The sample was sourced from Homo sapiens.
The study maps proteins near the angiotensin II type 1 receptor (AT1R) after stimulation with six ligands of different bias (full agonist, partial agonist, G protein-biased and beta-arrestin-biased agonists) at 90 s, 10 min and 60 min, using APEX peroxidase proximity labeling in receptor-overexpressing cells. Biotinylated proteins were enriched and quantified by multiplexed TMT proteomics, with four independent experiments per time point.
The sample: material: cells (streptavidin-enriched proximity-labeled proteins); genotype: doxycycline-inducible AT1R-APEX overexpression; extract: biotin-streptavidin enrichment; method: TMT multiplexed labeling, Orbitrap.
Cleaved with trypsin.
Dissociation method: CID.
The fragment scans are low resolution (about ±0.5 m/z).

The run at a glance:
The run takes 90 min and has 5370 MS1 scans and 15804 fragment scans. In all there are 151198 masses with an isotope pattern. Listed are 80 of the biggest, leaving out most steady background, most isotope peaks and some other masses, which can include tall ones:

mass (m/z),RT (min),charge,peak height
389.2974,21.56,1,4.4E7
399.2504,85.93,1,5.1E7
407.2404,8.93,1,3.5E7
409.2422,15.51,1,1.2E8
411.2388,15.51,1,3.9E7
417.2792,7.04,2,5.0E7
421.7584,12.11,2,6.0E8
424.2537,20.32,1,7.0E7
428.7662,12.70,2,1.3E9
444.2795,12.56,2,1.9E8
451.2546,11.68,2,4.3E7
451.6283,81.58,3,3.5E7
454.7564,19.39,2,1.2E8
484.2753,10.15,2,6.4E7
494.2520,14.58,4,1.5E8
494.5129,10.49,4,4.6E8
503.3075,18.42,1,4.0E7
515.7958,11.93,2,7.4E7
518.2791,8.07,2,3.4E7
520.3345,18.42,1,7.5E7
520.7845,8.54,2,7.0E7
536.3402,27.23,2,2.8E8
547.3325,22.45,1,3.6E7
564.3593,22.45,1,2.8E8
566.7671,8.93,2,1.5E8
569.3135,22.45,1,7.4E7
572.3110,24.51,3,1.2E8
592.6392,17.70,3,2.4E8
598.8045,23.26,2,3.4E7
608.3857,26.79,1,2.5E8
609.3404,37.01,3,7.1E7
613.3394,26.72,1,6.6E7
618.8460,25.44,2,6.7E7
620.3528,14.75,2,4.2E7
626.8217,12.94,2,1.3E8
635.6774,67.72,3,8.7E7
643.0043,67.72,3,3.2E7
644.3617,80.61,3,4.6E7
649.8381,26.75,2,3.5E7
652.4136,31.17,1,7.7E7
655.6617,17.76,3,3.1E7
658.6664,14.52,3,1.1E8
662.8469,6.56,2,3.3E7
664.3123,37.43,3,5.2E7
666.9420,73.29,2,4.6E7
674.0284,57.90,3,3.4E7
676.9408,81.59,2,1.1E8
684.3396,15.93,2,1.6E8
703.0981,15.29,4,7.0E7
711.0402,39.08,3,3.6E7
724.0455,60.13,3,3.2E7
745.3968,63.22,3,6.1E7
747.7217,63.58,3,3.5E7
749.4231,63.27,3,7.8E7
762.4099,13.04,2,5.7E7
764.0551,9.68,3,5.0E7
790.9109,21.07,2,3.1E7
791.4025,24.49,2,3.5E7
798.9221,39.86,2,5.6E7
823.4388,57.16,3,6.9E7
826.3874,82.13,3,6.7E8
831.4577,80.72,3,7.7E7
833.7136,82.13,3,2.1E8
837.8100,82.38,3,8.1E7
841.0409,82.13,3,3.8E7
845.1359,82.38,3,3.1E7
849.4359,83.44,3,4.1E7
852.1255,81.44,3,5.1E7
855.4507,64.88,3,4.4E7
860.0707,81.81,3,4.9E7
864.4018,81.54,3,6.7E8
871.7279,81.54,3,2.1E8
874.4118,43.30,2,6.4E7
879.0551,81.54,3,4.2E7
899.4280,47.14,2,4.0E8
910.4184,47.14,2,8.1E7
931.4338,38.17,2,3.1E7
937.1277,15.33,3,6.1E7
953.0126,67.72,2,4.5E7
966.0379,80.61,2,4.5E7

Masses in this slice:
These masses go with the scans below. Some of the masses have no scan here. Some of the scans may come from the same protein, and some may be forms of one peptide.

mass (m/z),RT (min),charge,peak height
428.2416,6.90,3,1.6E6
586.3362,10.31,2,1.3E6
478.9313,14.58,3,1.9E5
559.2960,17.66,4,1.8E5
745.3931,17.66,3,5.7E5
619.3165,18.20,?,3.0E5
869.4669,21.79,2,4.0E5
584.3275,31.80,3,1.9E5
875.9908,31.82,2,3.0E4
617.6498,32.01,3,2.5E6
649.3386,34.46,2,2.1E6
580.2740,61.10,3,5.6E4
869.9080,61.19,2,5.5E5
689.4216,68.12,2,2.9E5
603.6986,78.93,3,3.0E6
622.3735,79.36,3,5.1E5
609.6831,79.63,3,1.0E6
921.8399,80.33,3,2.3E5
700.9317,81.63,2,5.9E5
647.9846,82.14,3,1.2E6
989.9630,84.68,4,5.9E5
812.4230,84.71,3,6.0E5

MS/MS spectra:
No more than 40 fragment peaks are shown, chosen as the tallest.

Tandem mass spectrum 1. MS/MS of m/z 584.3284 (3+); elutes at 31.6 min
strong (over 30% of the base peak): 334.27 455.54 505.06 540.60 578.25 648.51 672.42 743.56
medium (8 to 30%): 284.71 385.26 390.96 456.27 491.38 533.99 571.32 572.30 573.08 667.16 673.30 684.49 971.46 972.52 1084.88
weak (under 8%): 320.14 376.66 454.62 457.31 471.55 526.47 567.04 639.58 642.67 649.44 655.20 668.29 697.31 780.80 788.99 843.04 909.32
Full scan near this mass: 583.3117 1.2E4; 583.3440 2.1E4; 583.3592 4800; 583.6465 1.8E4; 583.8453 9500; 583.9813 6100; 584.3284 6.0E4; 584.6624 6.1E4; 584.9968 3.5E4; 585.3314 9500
Ranked matches:
* (+229.16)-SHNVIEVATDAPLR - 0.99
Protein: PH domain leucine-rich repeat-containing protein phosphatase 1 (PHLPP1, O60346)
Ion assignments:
505.06	b7 2+
540.60	b8 2+
455.54	b6 2+
672.42	y6
578.25	parent-H2O 3+
334.27	b4 2+
648.51	b10 2+
743.56	y7
390.96	b5 2+
284.71	b3 2+
456.27	y4
571.32	y5
673.30	y6 13C
385.26	y3
533.99	y10-H2O 2+
667.16	b4
971.46	y9
457.31	y4 13C
668.29	b4 13C
788.99	b13 2+
909.32	b6

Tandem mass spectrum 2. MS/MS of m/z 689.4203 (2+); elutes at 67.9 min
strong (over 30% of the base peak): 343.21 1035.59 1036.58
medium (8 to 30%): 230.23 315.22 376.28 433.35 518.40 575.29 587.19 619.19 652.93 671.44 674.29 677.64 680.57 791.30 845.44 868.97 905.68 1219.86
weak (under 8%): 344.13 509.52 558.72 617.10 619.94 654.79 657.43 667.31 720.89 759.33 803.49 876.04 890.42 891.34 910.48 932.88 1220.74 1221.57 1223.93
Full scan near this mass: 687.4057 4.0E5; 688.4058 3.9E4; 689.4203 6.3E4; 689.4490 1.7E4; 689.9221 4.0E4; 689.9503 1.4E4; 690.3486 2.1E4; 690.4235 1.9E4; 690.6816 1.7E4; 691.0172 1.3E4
Ranked matches:
* (+229.16)-IPFTAWGK(+229.16) - 0.95
Protein: Anoctamin-6 (ANO6, Q4KMQ2)
Ion assignments:
1035.59	y7
1036.58	y7 13C
343.21	b1
680.57	parent-H2O 2+
315.22	a1
376.28	y1
619.19	y3
587.19	b3
433.35	y2
791.30	y5
518.40	y7 2+
759.33	b5

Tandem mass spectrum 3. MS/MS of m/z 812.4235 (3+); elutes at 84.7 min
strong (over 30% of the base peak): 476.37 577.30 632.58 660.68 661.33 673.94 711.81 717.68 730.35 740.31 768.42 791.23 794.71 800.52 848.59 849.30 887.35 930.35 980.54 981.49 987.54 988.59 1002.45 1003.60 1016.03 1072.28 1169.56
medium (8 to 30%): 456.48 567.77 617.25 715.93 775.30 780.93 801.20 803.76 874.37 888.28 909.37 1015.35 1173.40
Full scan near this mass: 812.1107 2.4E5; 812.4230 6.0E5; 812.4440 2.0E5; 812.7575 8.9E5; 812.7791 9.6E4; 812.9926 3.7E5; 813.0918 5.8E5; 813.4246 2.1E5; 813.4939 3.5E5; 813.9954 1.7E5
Ranked matches:
* (+229.16)-SLEIDSLFEGIDFYTSITR - 0.90
Protein: Heat shock 70 kDa protein 1A (HSPA1A, P0DMV8)
Ion assignments:
717.68	b11 2+
980.54	b15 2+
476.37	y4
1002.45	y8
660.68	b10 2+
987.54	b7
577.30	y5
740.31	y6
632.58	b9 2+
848.59	b13 2+
887.35	y7
988.59	b7 13C
775.30	b12 2+
567.77	b8 2+
715.93	y12-H2O 2+
874.37	b6

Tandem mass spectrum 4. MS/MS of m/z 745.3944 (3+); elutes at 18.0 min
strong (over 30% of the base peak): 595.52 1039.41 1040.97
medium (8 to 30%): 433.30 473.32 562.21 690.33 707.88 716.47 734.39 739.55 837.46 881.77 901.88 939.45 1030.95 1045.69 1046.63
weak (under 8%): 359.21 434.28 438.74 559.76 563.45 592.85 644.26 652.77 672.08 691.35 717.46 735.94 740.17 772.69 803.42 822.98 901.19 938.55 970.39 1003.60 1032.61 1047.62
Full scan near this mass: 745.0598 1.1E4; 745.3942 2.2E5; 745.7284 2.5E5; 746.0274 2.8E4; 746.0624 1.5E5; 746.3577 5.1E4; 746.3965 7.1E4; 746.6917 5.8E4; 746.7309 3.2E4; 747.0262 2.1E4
Ranked matches:
* (+229.16)-ENPRNFSDNQLQEGK(+229.16) - 0.99
Protein: Transgelin-2 (TAGLN2, P37802)
Ion assignments:
595.52	b8 2+
1045.69	y7
433.30	y2
716.47	b10 2+
901.88	b13 2+
562.21	y3
690.33	y4
881.77	y13 2+
1046.63	y7 13C
739.55	parent-H2O 3+
473.32	b2
803.42	y5
434.28	y2 13C
691.35	y4 13C
938.55	y14 2+
970.39	b6-NH3

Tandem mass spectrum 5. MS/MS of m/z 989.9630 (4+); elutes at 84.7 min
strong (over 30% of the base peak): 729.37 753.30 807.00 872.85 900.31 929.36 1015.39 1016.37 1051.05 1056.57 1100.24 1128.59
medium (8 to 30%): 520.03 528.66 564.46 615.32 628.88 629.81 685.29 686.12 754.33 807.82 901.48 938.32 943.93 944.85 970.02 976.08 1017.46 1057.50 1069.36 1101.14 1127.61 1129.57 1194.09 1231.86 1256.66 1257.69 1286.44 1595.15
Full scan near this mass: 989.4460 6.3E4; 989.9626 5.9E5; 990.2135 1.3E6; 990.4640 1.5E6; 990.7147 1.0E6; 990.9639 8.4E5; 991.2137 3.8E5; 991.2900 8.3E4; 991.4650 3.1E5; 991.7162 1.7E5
Ranked matches:
* (+229.16)-SLGQNPTEAELQDMINEVDADGNGTIDFPEFLTM(+15.99) - 0.90
Protein: Calmodulin-1 (CALM1, P0DP23)
Ion assignments:
753.30	y6
1015.39	y8
729.37	b5
807.00	b13 2+
900.31	y7
1128.59	y9
1100.24	b18 2+
1056.57	b8
1016.37	y8 13C
1129.57	y9 13C
754.33	y6 13C
628.88	b10 2+
685.29	b11 2+
1286.44	y11
1256.66	b10
1257.69	b10 13C
901.48	y7 13C
564.46	b9 2+
1127.61	b9
615.32	b4
1057.50	b8 13C

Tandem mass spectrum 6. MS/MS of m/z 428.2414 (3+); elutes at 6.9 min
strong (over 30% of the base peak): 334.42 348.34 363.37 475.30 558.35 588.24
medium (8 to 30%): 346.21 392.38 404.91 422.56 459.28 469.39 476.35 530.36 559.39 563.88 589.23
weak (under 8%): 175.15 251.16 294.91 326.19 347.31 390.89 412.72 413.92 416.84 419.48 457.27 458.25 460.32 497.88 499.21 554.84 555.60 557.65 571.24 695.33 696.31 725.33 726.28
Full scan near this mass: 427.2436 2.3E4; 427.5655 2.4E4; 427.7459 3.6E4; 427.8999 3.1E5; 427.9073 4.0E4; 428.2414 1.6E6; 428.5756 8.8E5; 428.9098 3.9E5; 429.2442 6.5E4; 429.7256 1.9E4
Ranked matches:
* (+229.16)-TQVHLEGNR - 0.99
Protein: Protein sidekick-2 (SDK2, Q58EX2)
Ion assignments:
348.34	b4 2+
588.24	y5
558.35	b3
475.30	y4
363.37	y6 2+
422.56	parent-H2O 3+
589.23	y5 13C
404.91	b5 2+
346.21	y3
559.39	b3 13C
459.28	b2
469.39	b6 2+
476.35	y4 13C
530.36	a3
695.33	b4
725.33	y6
554.84	b8 2+
412.72	y7 2+
175.15	y1
294.91	y5 2+
497.88	b7 2+
696.31	b4 13C
571.24	y5-NH3
726.28	y6 13C

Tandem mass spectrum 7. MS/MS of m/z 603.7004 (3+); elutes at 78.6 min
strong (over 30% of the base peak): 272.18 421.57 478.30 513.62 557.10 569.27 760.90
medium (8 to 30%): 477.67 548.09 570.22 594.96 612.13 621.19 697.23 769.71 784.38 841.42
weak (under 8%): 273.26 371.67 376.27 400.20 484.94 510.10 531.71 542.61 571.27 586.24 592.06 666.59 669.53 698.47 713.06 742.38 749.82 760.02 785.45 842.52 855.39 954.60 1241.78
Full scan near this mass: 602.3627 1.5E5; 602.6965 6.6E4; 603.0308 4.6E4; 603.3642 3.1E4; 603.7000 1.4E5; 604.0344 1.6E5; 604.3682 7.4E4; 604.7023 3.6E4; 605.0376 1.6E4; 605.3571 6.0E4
Ranked matches:
* (+229.16)-TGVLAAVLASQPSIPR - 0.99
Protein: RalBP1-associated Eps domain-containing protein 1 (REPS1, Q96D71)
Ion assignments:
760.90	b14-H2O 2+
513.62	b9 2+
569.27	y5
272.18	y2
557.10	b10 2+
478.30	b8 2+
769.71	b14 2+
570.22	y5 13C
621.19	b11 2+
784.38	y7
548.09	b10-H2O 2+
841.42	b7
697.23	y6
612.13	b11-H2O 2+
842.52	b7 13C
742.38	b6
855.39	y8
669.53	b12 2+
785.45	y7 13C
713.06	b13 2+
954.60	b8
484.94	y9 2+

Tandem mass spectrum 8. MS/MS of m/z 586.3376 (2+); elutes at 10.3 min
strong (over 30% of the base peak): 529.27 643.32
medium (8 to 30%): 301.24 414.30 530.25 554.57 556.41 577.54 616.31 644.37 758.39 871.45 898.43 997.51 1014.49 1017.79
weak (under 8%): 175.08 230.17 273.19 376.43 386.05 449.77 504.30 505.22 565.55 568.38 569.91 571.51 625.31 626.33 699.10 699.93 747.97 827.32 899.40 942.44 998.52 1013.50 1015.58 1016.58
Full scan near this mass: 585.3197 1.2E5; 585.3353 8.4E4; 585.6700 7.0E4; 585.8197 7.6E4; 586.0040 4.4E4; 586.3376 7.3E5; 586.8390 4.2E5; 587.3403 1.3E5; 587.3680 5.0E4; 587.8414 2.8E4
Ranked matches:
* (+229.16)-AIDSPGGAVR - 0.99
Protein: PH domain leucine-rich repeat-containing protein phosphatase 1 (PHLPP1, O60346)
Ion assignments:
643.32	y7
529.27	b3
530.25	b3 13C
577.54	parent-H2O 2+
644.37	y7 13C
898.43	b8
556.41	y6
414.30	b2
301.24	b1
997.51	b9
758.39	y8
871.45	y9
616.31	b4
230.17	y5 2+
998.52	b9 13C
827.32	b7
625.31	y7-H2O
899.40	b8 13C
273.19	a1
175.08	y1

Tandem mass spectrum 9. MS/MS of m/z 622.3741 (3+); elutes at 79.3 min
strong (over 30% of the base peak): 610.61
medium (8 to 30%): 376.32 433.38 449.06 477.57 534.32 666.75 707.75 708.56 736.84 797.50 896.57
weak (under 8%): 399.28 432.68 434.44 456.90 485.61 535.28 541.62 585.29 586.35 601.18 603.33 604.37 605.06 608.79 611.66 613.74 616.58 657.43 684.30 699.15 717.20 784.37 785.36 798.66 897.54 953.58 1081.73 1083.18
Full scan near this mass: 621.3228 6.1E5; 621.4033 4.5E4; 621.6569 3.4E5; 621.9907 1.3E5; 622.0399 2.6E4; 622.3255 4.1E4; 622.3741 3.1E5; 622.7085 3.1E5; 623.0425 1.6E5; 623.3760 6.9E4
Ranked matches:
* (+229.16)-PMILLVGQYSTGK(+229.16) - 0.99
Protein: EH domain-containing protein 4 (EHD4, Q9H223)
Ion assignments:
433.38	y2
449.06	b6 2+
736.84	b12-H2O 2+ or b12-NH3 2+
707.75	b11-H2O 2+
666.75	b10 2+
477.57	b7 2+
797.50	b5
534.32	y3
896.57	b6
376.32	y1
434.44	y2 13C
798.66	b5 13C
657.43	b10-H2O 2+
784.37	y5
897.54	b6 13C
535.28	y3 13C
684.30	b4
1081.73	b8
603.33	y4-H2O
785.36	y5 13C
616.58	parent-H2O 3+
953.58	b7

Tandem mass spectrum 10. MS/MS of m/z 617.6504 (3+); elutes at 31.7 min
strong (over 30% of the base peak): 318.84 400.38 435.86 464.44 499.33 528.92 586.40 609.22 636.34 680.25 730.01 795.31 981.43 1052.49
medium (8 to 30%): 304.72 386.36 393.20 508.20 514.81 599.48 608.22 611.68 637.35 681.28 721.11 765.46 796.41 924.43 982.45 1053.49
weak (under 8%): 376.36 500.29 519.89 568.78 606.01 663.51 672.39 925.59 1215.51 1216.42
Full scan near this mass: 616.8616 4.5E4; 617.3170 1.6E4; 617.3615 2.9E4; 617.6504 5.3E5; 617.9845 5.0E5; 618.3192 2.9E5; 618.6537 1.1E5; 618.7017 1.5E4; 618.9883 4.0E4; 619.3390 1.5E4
Ranked matches:
* (+229.16)-VIGHYAGEDATDAFR - 0.99
Protein: Acyl-CoA 6-desaturase (FADS2, O95864)
Ion assignments:
400.38	b5 2+
435.86	b6 2+
586.40	b9 2+
318.84	b4 2+
636.34	b4
981.43	y9
528.92	b8 2+
609.22	y5
1052.49	y10
795.31	y7
499.33	b3
730.01	b12 2+
464.44	b7 2+
680.25	y6
611.68	parent-H2O 3+
393.20	y3
982.45	y9 13C
608.22	y11 2+
1053.49	y10 13C
637.35	b4 13C
924.43	y8
508.20	y4
765.46	b13 2+
681.28	y6 13C
796.41	y7 13C
721.11	b12-H2O 2+
599.48	y11-H2O 2+
663.51	b11-H2O 2+
1215.51	y11
1216.42	y11 13C
672.39	b11 2+
519.89	b8-H2O 2+
500.29	b3 13C
925.59	y8 13C

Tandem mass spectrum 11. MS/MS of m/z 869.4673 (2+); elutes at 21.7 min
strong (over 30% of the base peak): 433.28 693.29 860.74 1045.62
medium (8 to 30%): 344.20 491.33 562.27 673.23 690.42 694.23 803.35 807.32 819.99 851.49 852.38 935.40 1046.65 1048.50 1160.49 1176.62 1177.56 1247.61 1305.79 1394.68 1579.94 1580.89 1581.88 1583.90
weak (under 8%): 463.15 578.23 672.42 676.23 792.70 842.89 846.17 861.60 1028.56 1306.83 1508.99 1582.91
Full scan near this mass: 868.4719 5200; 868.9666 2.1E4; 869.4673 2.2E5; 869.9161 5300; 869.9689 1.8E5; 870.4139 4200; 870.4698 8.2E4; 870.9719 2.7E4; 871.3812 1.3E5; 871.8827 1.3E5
Relative to scan 4, this peptide measures about 496.24 Da lighter. Shared peaks include scan 4's y2, y3, y4, y5 and y7.
Ranked matches:
* (+229.16)-NFSDNQLQEGK(+229.16) - 0.99
Protein: Transgelin-2 (TAGLN2, P37802)
Ion assignments:
693.29	b4
1045.62	y7
860.74	parent-H2O 2+
433.28	y2
1305.79	b9
1046.65	y7 13C
562.27	y3
1247.61	y9
1048.50	b7
935.40	b6
694.23	b4 13C
803.35	y5
344.20	b1
690.42	y4
491.33	b2
1394.68	y10
1176.62	b8
1160.49	y8
1177.56	b8 13C
807.32	b5
463.15	a2
1028.56	y7-NH3
578.23	b3
672.42	y4-H2O
1306.83	b9 13C
676.23	b4-NH3

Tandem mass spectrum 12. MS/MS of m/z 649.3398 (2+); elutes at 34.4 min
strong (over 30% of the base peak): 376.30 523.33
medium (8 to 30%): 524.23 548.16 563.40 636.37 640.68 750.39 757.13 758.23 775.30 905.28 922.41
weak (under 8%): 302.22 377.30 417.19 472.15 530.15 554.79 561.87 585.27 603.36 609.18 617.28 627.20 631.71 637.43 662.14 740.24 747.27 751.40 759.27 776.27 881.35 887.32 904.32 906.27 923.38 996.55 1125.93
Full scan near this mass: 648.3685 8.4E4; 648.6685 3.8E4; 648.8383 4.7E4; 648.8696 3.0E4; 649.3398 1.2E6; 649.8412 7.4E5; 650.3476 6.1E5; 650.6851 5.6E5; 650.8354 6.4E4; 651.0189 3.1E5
Ranked matches:
* TAEDMNLFK(+229.16) - 0.99
Protein: Acyl-CoA 6-desaturase (FADS2, O95864)
Ion assignments:
523.33	y2
376.30	y1
758.23	b7-NH3
775.30	b7
750.39	y4
636.37	y3
524.23	y2 13C
563.40	y7 2+
905.28	b8-NH3
922.41	b8
548.16	b5
996.55	y6
776.27	b7 13C
637.43	y3 13C
881.35	y5
759.27	b7-NH3 13C
751.40	y4 13C
377.30	y1 13C
530.15	b5-H2O
904.32	b8-H2O
417.19	b4
662.14	b6
923.38	b8 13C
747.27	a7
906.27	b8-NH3 13C
302.22	b3

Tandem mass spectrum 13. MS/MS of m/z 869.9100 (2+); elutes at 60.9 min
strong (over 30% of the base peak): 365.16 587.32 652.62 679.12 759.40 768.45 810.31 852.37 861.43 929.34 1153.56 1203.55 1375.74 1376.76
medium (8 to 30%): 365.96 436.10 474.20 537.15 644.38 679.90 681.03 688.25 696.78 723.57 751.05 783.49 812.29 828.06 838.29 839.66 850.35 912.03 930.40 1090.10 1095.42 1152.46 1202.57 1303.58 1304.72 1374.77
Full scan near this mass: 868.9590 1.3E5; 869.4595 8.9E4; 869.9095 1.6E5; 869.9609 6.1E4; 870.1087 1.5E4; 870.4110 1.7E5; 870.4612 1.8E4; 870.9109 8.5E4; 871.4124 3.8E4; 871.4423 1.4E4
Ranked matches:
* (+229.16)-DELGPSTC(+57.02)LTAC(+57.02)W - 0.99
Protein: Cysteine-rich and transmembrane domain-containing protein 1 (CYSTM1, Q9H1C7)
Ion assignments:
587.32	b3
365.16	y2
929.34	b7
810.31	y6
1374.77	b11
1303.58	b10
930.40	b7 13C
1304.72	b10 13C
644.38	b4
1202.57	b9
1095.42	y9
436.10	y3
1152.46	y10
474.20	b2
537.15	y4
365.96	y2 13C

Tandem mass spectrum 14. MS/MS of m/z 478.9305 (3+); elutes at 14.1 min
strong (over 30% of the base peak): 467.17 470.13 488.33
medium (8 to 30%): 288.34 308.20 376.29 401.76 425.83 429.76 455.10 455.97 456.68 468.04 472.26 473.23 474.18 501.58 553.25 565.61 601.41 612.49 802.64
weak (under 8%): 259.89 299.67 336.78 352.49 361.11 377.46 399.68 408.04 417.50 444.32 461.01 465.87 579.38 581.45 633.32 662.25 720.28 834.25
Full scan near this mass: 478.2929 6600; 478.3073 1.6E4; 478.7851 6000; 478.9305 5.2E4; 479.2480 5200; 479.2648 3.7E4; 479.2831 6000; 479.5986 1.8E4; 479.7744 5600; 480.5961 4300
Ranked matches:
* (+229.16)-TQSSSNLAELR - 0.99
Protein: Phosphatidylinositol 3-kinase regulatory subunit alpha (PIK3R1, P27986)
Ion assignments:
488.33	y4
473.23	parent-H2O 3+
565.61	b9-H2O 2+
802.64	y7
553.25	y10 2+
401.76	y7 2+
601.41	y5
288.34	y2
633.32	b4
720.28	b5

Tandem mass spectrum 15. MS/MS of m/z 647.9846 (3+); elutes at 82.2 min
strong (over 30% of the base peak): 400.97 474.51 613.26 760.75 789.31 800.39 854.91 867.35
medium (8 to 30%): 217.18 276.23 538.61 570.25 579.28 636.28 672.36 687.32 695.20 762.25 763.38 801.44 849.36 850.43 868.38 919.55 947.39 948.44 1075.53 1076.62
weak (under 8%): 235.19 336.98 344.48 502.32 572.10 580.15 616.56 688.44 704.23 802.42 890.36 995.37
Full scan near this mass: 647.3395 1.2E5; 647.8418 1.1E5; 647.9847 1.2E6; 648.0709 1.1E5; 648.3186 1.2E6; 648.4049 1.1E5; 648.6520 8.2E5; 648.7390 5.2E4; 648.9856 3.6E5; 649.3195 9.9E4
Ranked matches:
* (+229.16)-C(+57.02)PEALFQPSFLGMES - 0.90
Protein: Actin, cytoplasmic 2 (ACTG1, P63261) (or a close relative)
Ion assignments:
474.51	b6 2+
789.31	b12 2+
800.39	b5
854.91	b13 2+
867.35	y8
760.75	b11 2+
400.97	b5 2+
538.61	b7 2+
868.38	y8 13C
801.44	b5 13C
687.32	b4
1075.53	b7
849.36	y8-H2O
850.43	y8-H2O 13C
947.39	b6
948.44	b6 13C
235.19	y2
688.44	b4 13C
995.37	y9

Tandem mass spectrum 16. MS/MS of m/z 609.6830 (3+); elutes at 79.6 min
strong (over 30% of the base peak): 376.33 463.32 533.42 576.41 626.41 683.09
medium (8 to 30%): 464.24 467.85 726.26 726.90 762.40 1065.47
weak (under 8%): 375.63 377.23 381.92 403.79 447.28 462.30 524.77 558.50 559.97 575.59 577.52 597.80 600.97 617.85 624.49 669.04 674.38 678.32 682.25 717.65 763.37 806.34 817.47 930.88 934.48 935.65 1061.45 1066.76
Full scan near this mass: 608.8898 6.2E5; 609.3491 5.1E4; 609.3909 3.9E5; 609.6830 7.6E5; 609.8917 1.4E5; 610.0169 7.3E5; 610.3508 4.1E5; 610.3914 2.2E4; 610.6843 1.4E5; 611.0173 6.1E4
Ranked matches:
* (+229.16)-LSTFQQMWISK(+229.16) - 0.99
Protein: Actin, cytoplasmic 2 (ACTG1, P63261) (or a close relative)
Ion assignments:
683.09	b9 2+
626.41	b8 2+
463.32	y2
576.41	y3
533.42	b7 2+
376.33	y1
726.26	b10 2+
1065.47	b7
467.85	b6 2+
762.40	y4
464.24	y2 13C
934.48	b6
381.92	y4 2+
577.52	y3 13C
377.23	y1 13C
403.79	b5 2+
763.37	y4 13C
678.32	b4
806.34	b5
447.28	y5 2+
935.65	b6 13C

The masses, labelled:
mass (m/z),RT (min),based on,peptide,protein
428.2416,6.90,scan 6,(+229.16)-TQVHLEGNR,SDK2
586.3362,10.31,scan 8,(+229.16)-AIDSPGGAVR,PHLPP1
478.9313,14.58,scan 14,(+229.16)-TQSSSNLAELR,PIK3R1
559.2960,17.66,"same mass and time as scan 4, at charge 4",(+229.16)-ENPRNFSDNQLQEGK(+229.16),TAGLN2
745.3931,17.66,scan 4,(+229.16)-ENPRNFSDNQLQEGK(+229.16),TAGLN2
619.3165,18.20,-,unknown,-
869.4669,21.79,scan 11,(+229.16)-NFSDNQLQEGK(+229.16),TAGLN2
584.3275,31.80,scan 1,(+229.16)-SHNVIEVATDAPLR,PHLPP1
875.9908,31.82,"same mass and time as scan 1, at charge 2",(+229.16)-SHNVIEVATDAPLR,PHLPP1
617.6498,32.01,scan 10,(+229.16)-VIGHYAGEDATDAFR,FADS2
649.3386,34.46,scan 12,TAEDMNLFK(+229.16),FADS2
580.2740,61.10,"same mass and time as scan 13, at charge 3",(+229.16)-DELGPSTC(+57.02)LTAC(+57.02)W,CYSTM1
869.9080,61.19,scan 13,(+229.16)-DELGPSTC(+57.02)LTAC(+57.02)W,CYSTM1
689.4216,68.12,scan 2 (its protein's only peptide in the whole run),(+229.16)-IPFTAWGK(+229.16),ANO6 (rests on one peptide)
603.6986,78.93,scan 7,(+229.16)-TGVLAAVLASQPSIPR,REPS1
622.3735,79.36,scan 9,(+229.16)-PMILLVGQYSTGK(+229.16),EHD4
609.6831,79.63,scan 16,(+229.16)-LSTFQQMWISK(+229.16),ACTG1 (or a close relative)
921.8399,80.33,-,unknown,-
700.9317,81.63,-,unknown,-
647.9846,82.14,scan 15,(+229.16)-C(+57.02)PEALFQPSFLGMES,ACTG1 (or a close relative)
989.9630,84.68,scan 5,(+229.16)-SLGQNPTEAELQDMINEVDADGNGTIDFPEFLTM(+15.99),CALM1
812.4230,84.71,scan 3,(+229.16)-SLEIDSLFEGIDFYTSITR,HSPA1A

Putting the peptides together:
- Scans 1 and 8: 2 peptides of PH domain leucine-rich repeat-containing protein phosphatase 1 (PHLPP1, O60346). These scans cover residues 422-431 and 1633-1646 of its 1717 residues.
- Scans 4 and 11: 2 peptides of Transgelin-2 (TAGLN2, P37802). These scans cover residues 157-171 of its 199 residues.
- Scans 10 and 12: 2 peptides of Acyl-CoA 6-desaturase (FADS2, O95864). These scans cover residues 59-73 and 119-127 of its 444 residues.
- Scans 15 and 16: 2 peptides of Actin, cytoplasmic 2 (ACTG1, P63261). These scans cover residues 257-271 and 349-359 of its 375 residues. Each could also come from a close relative.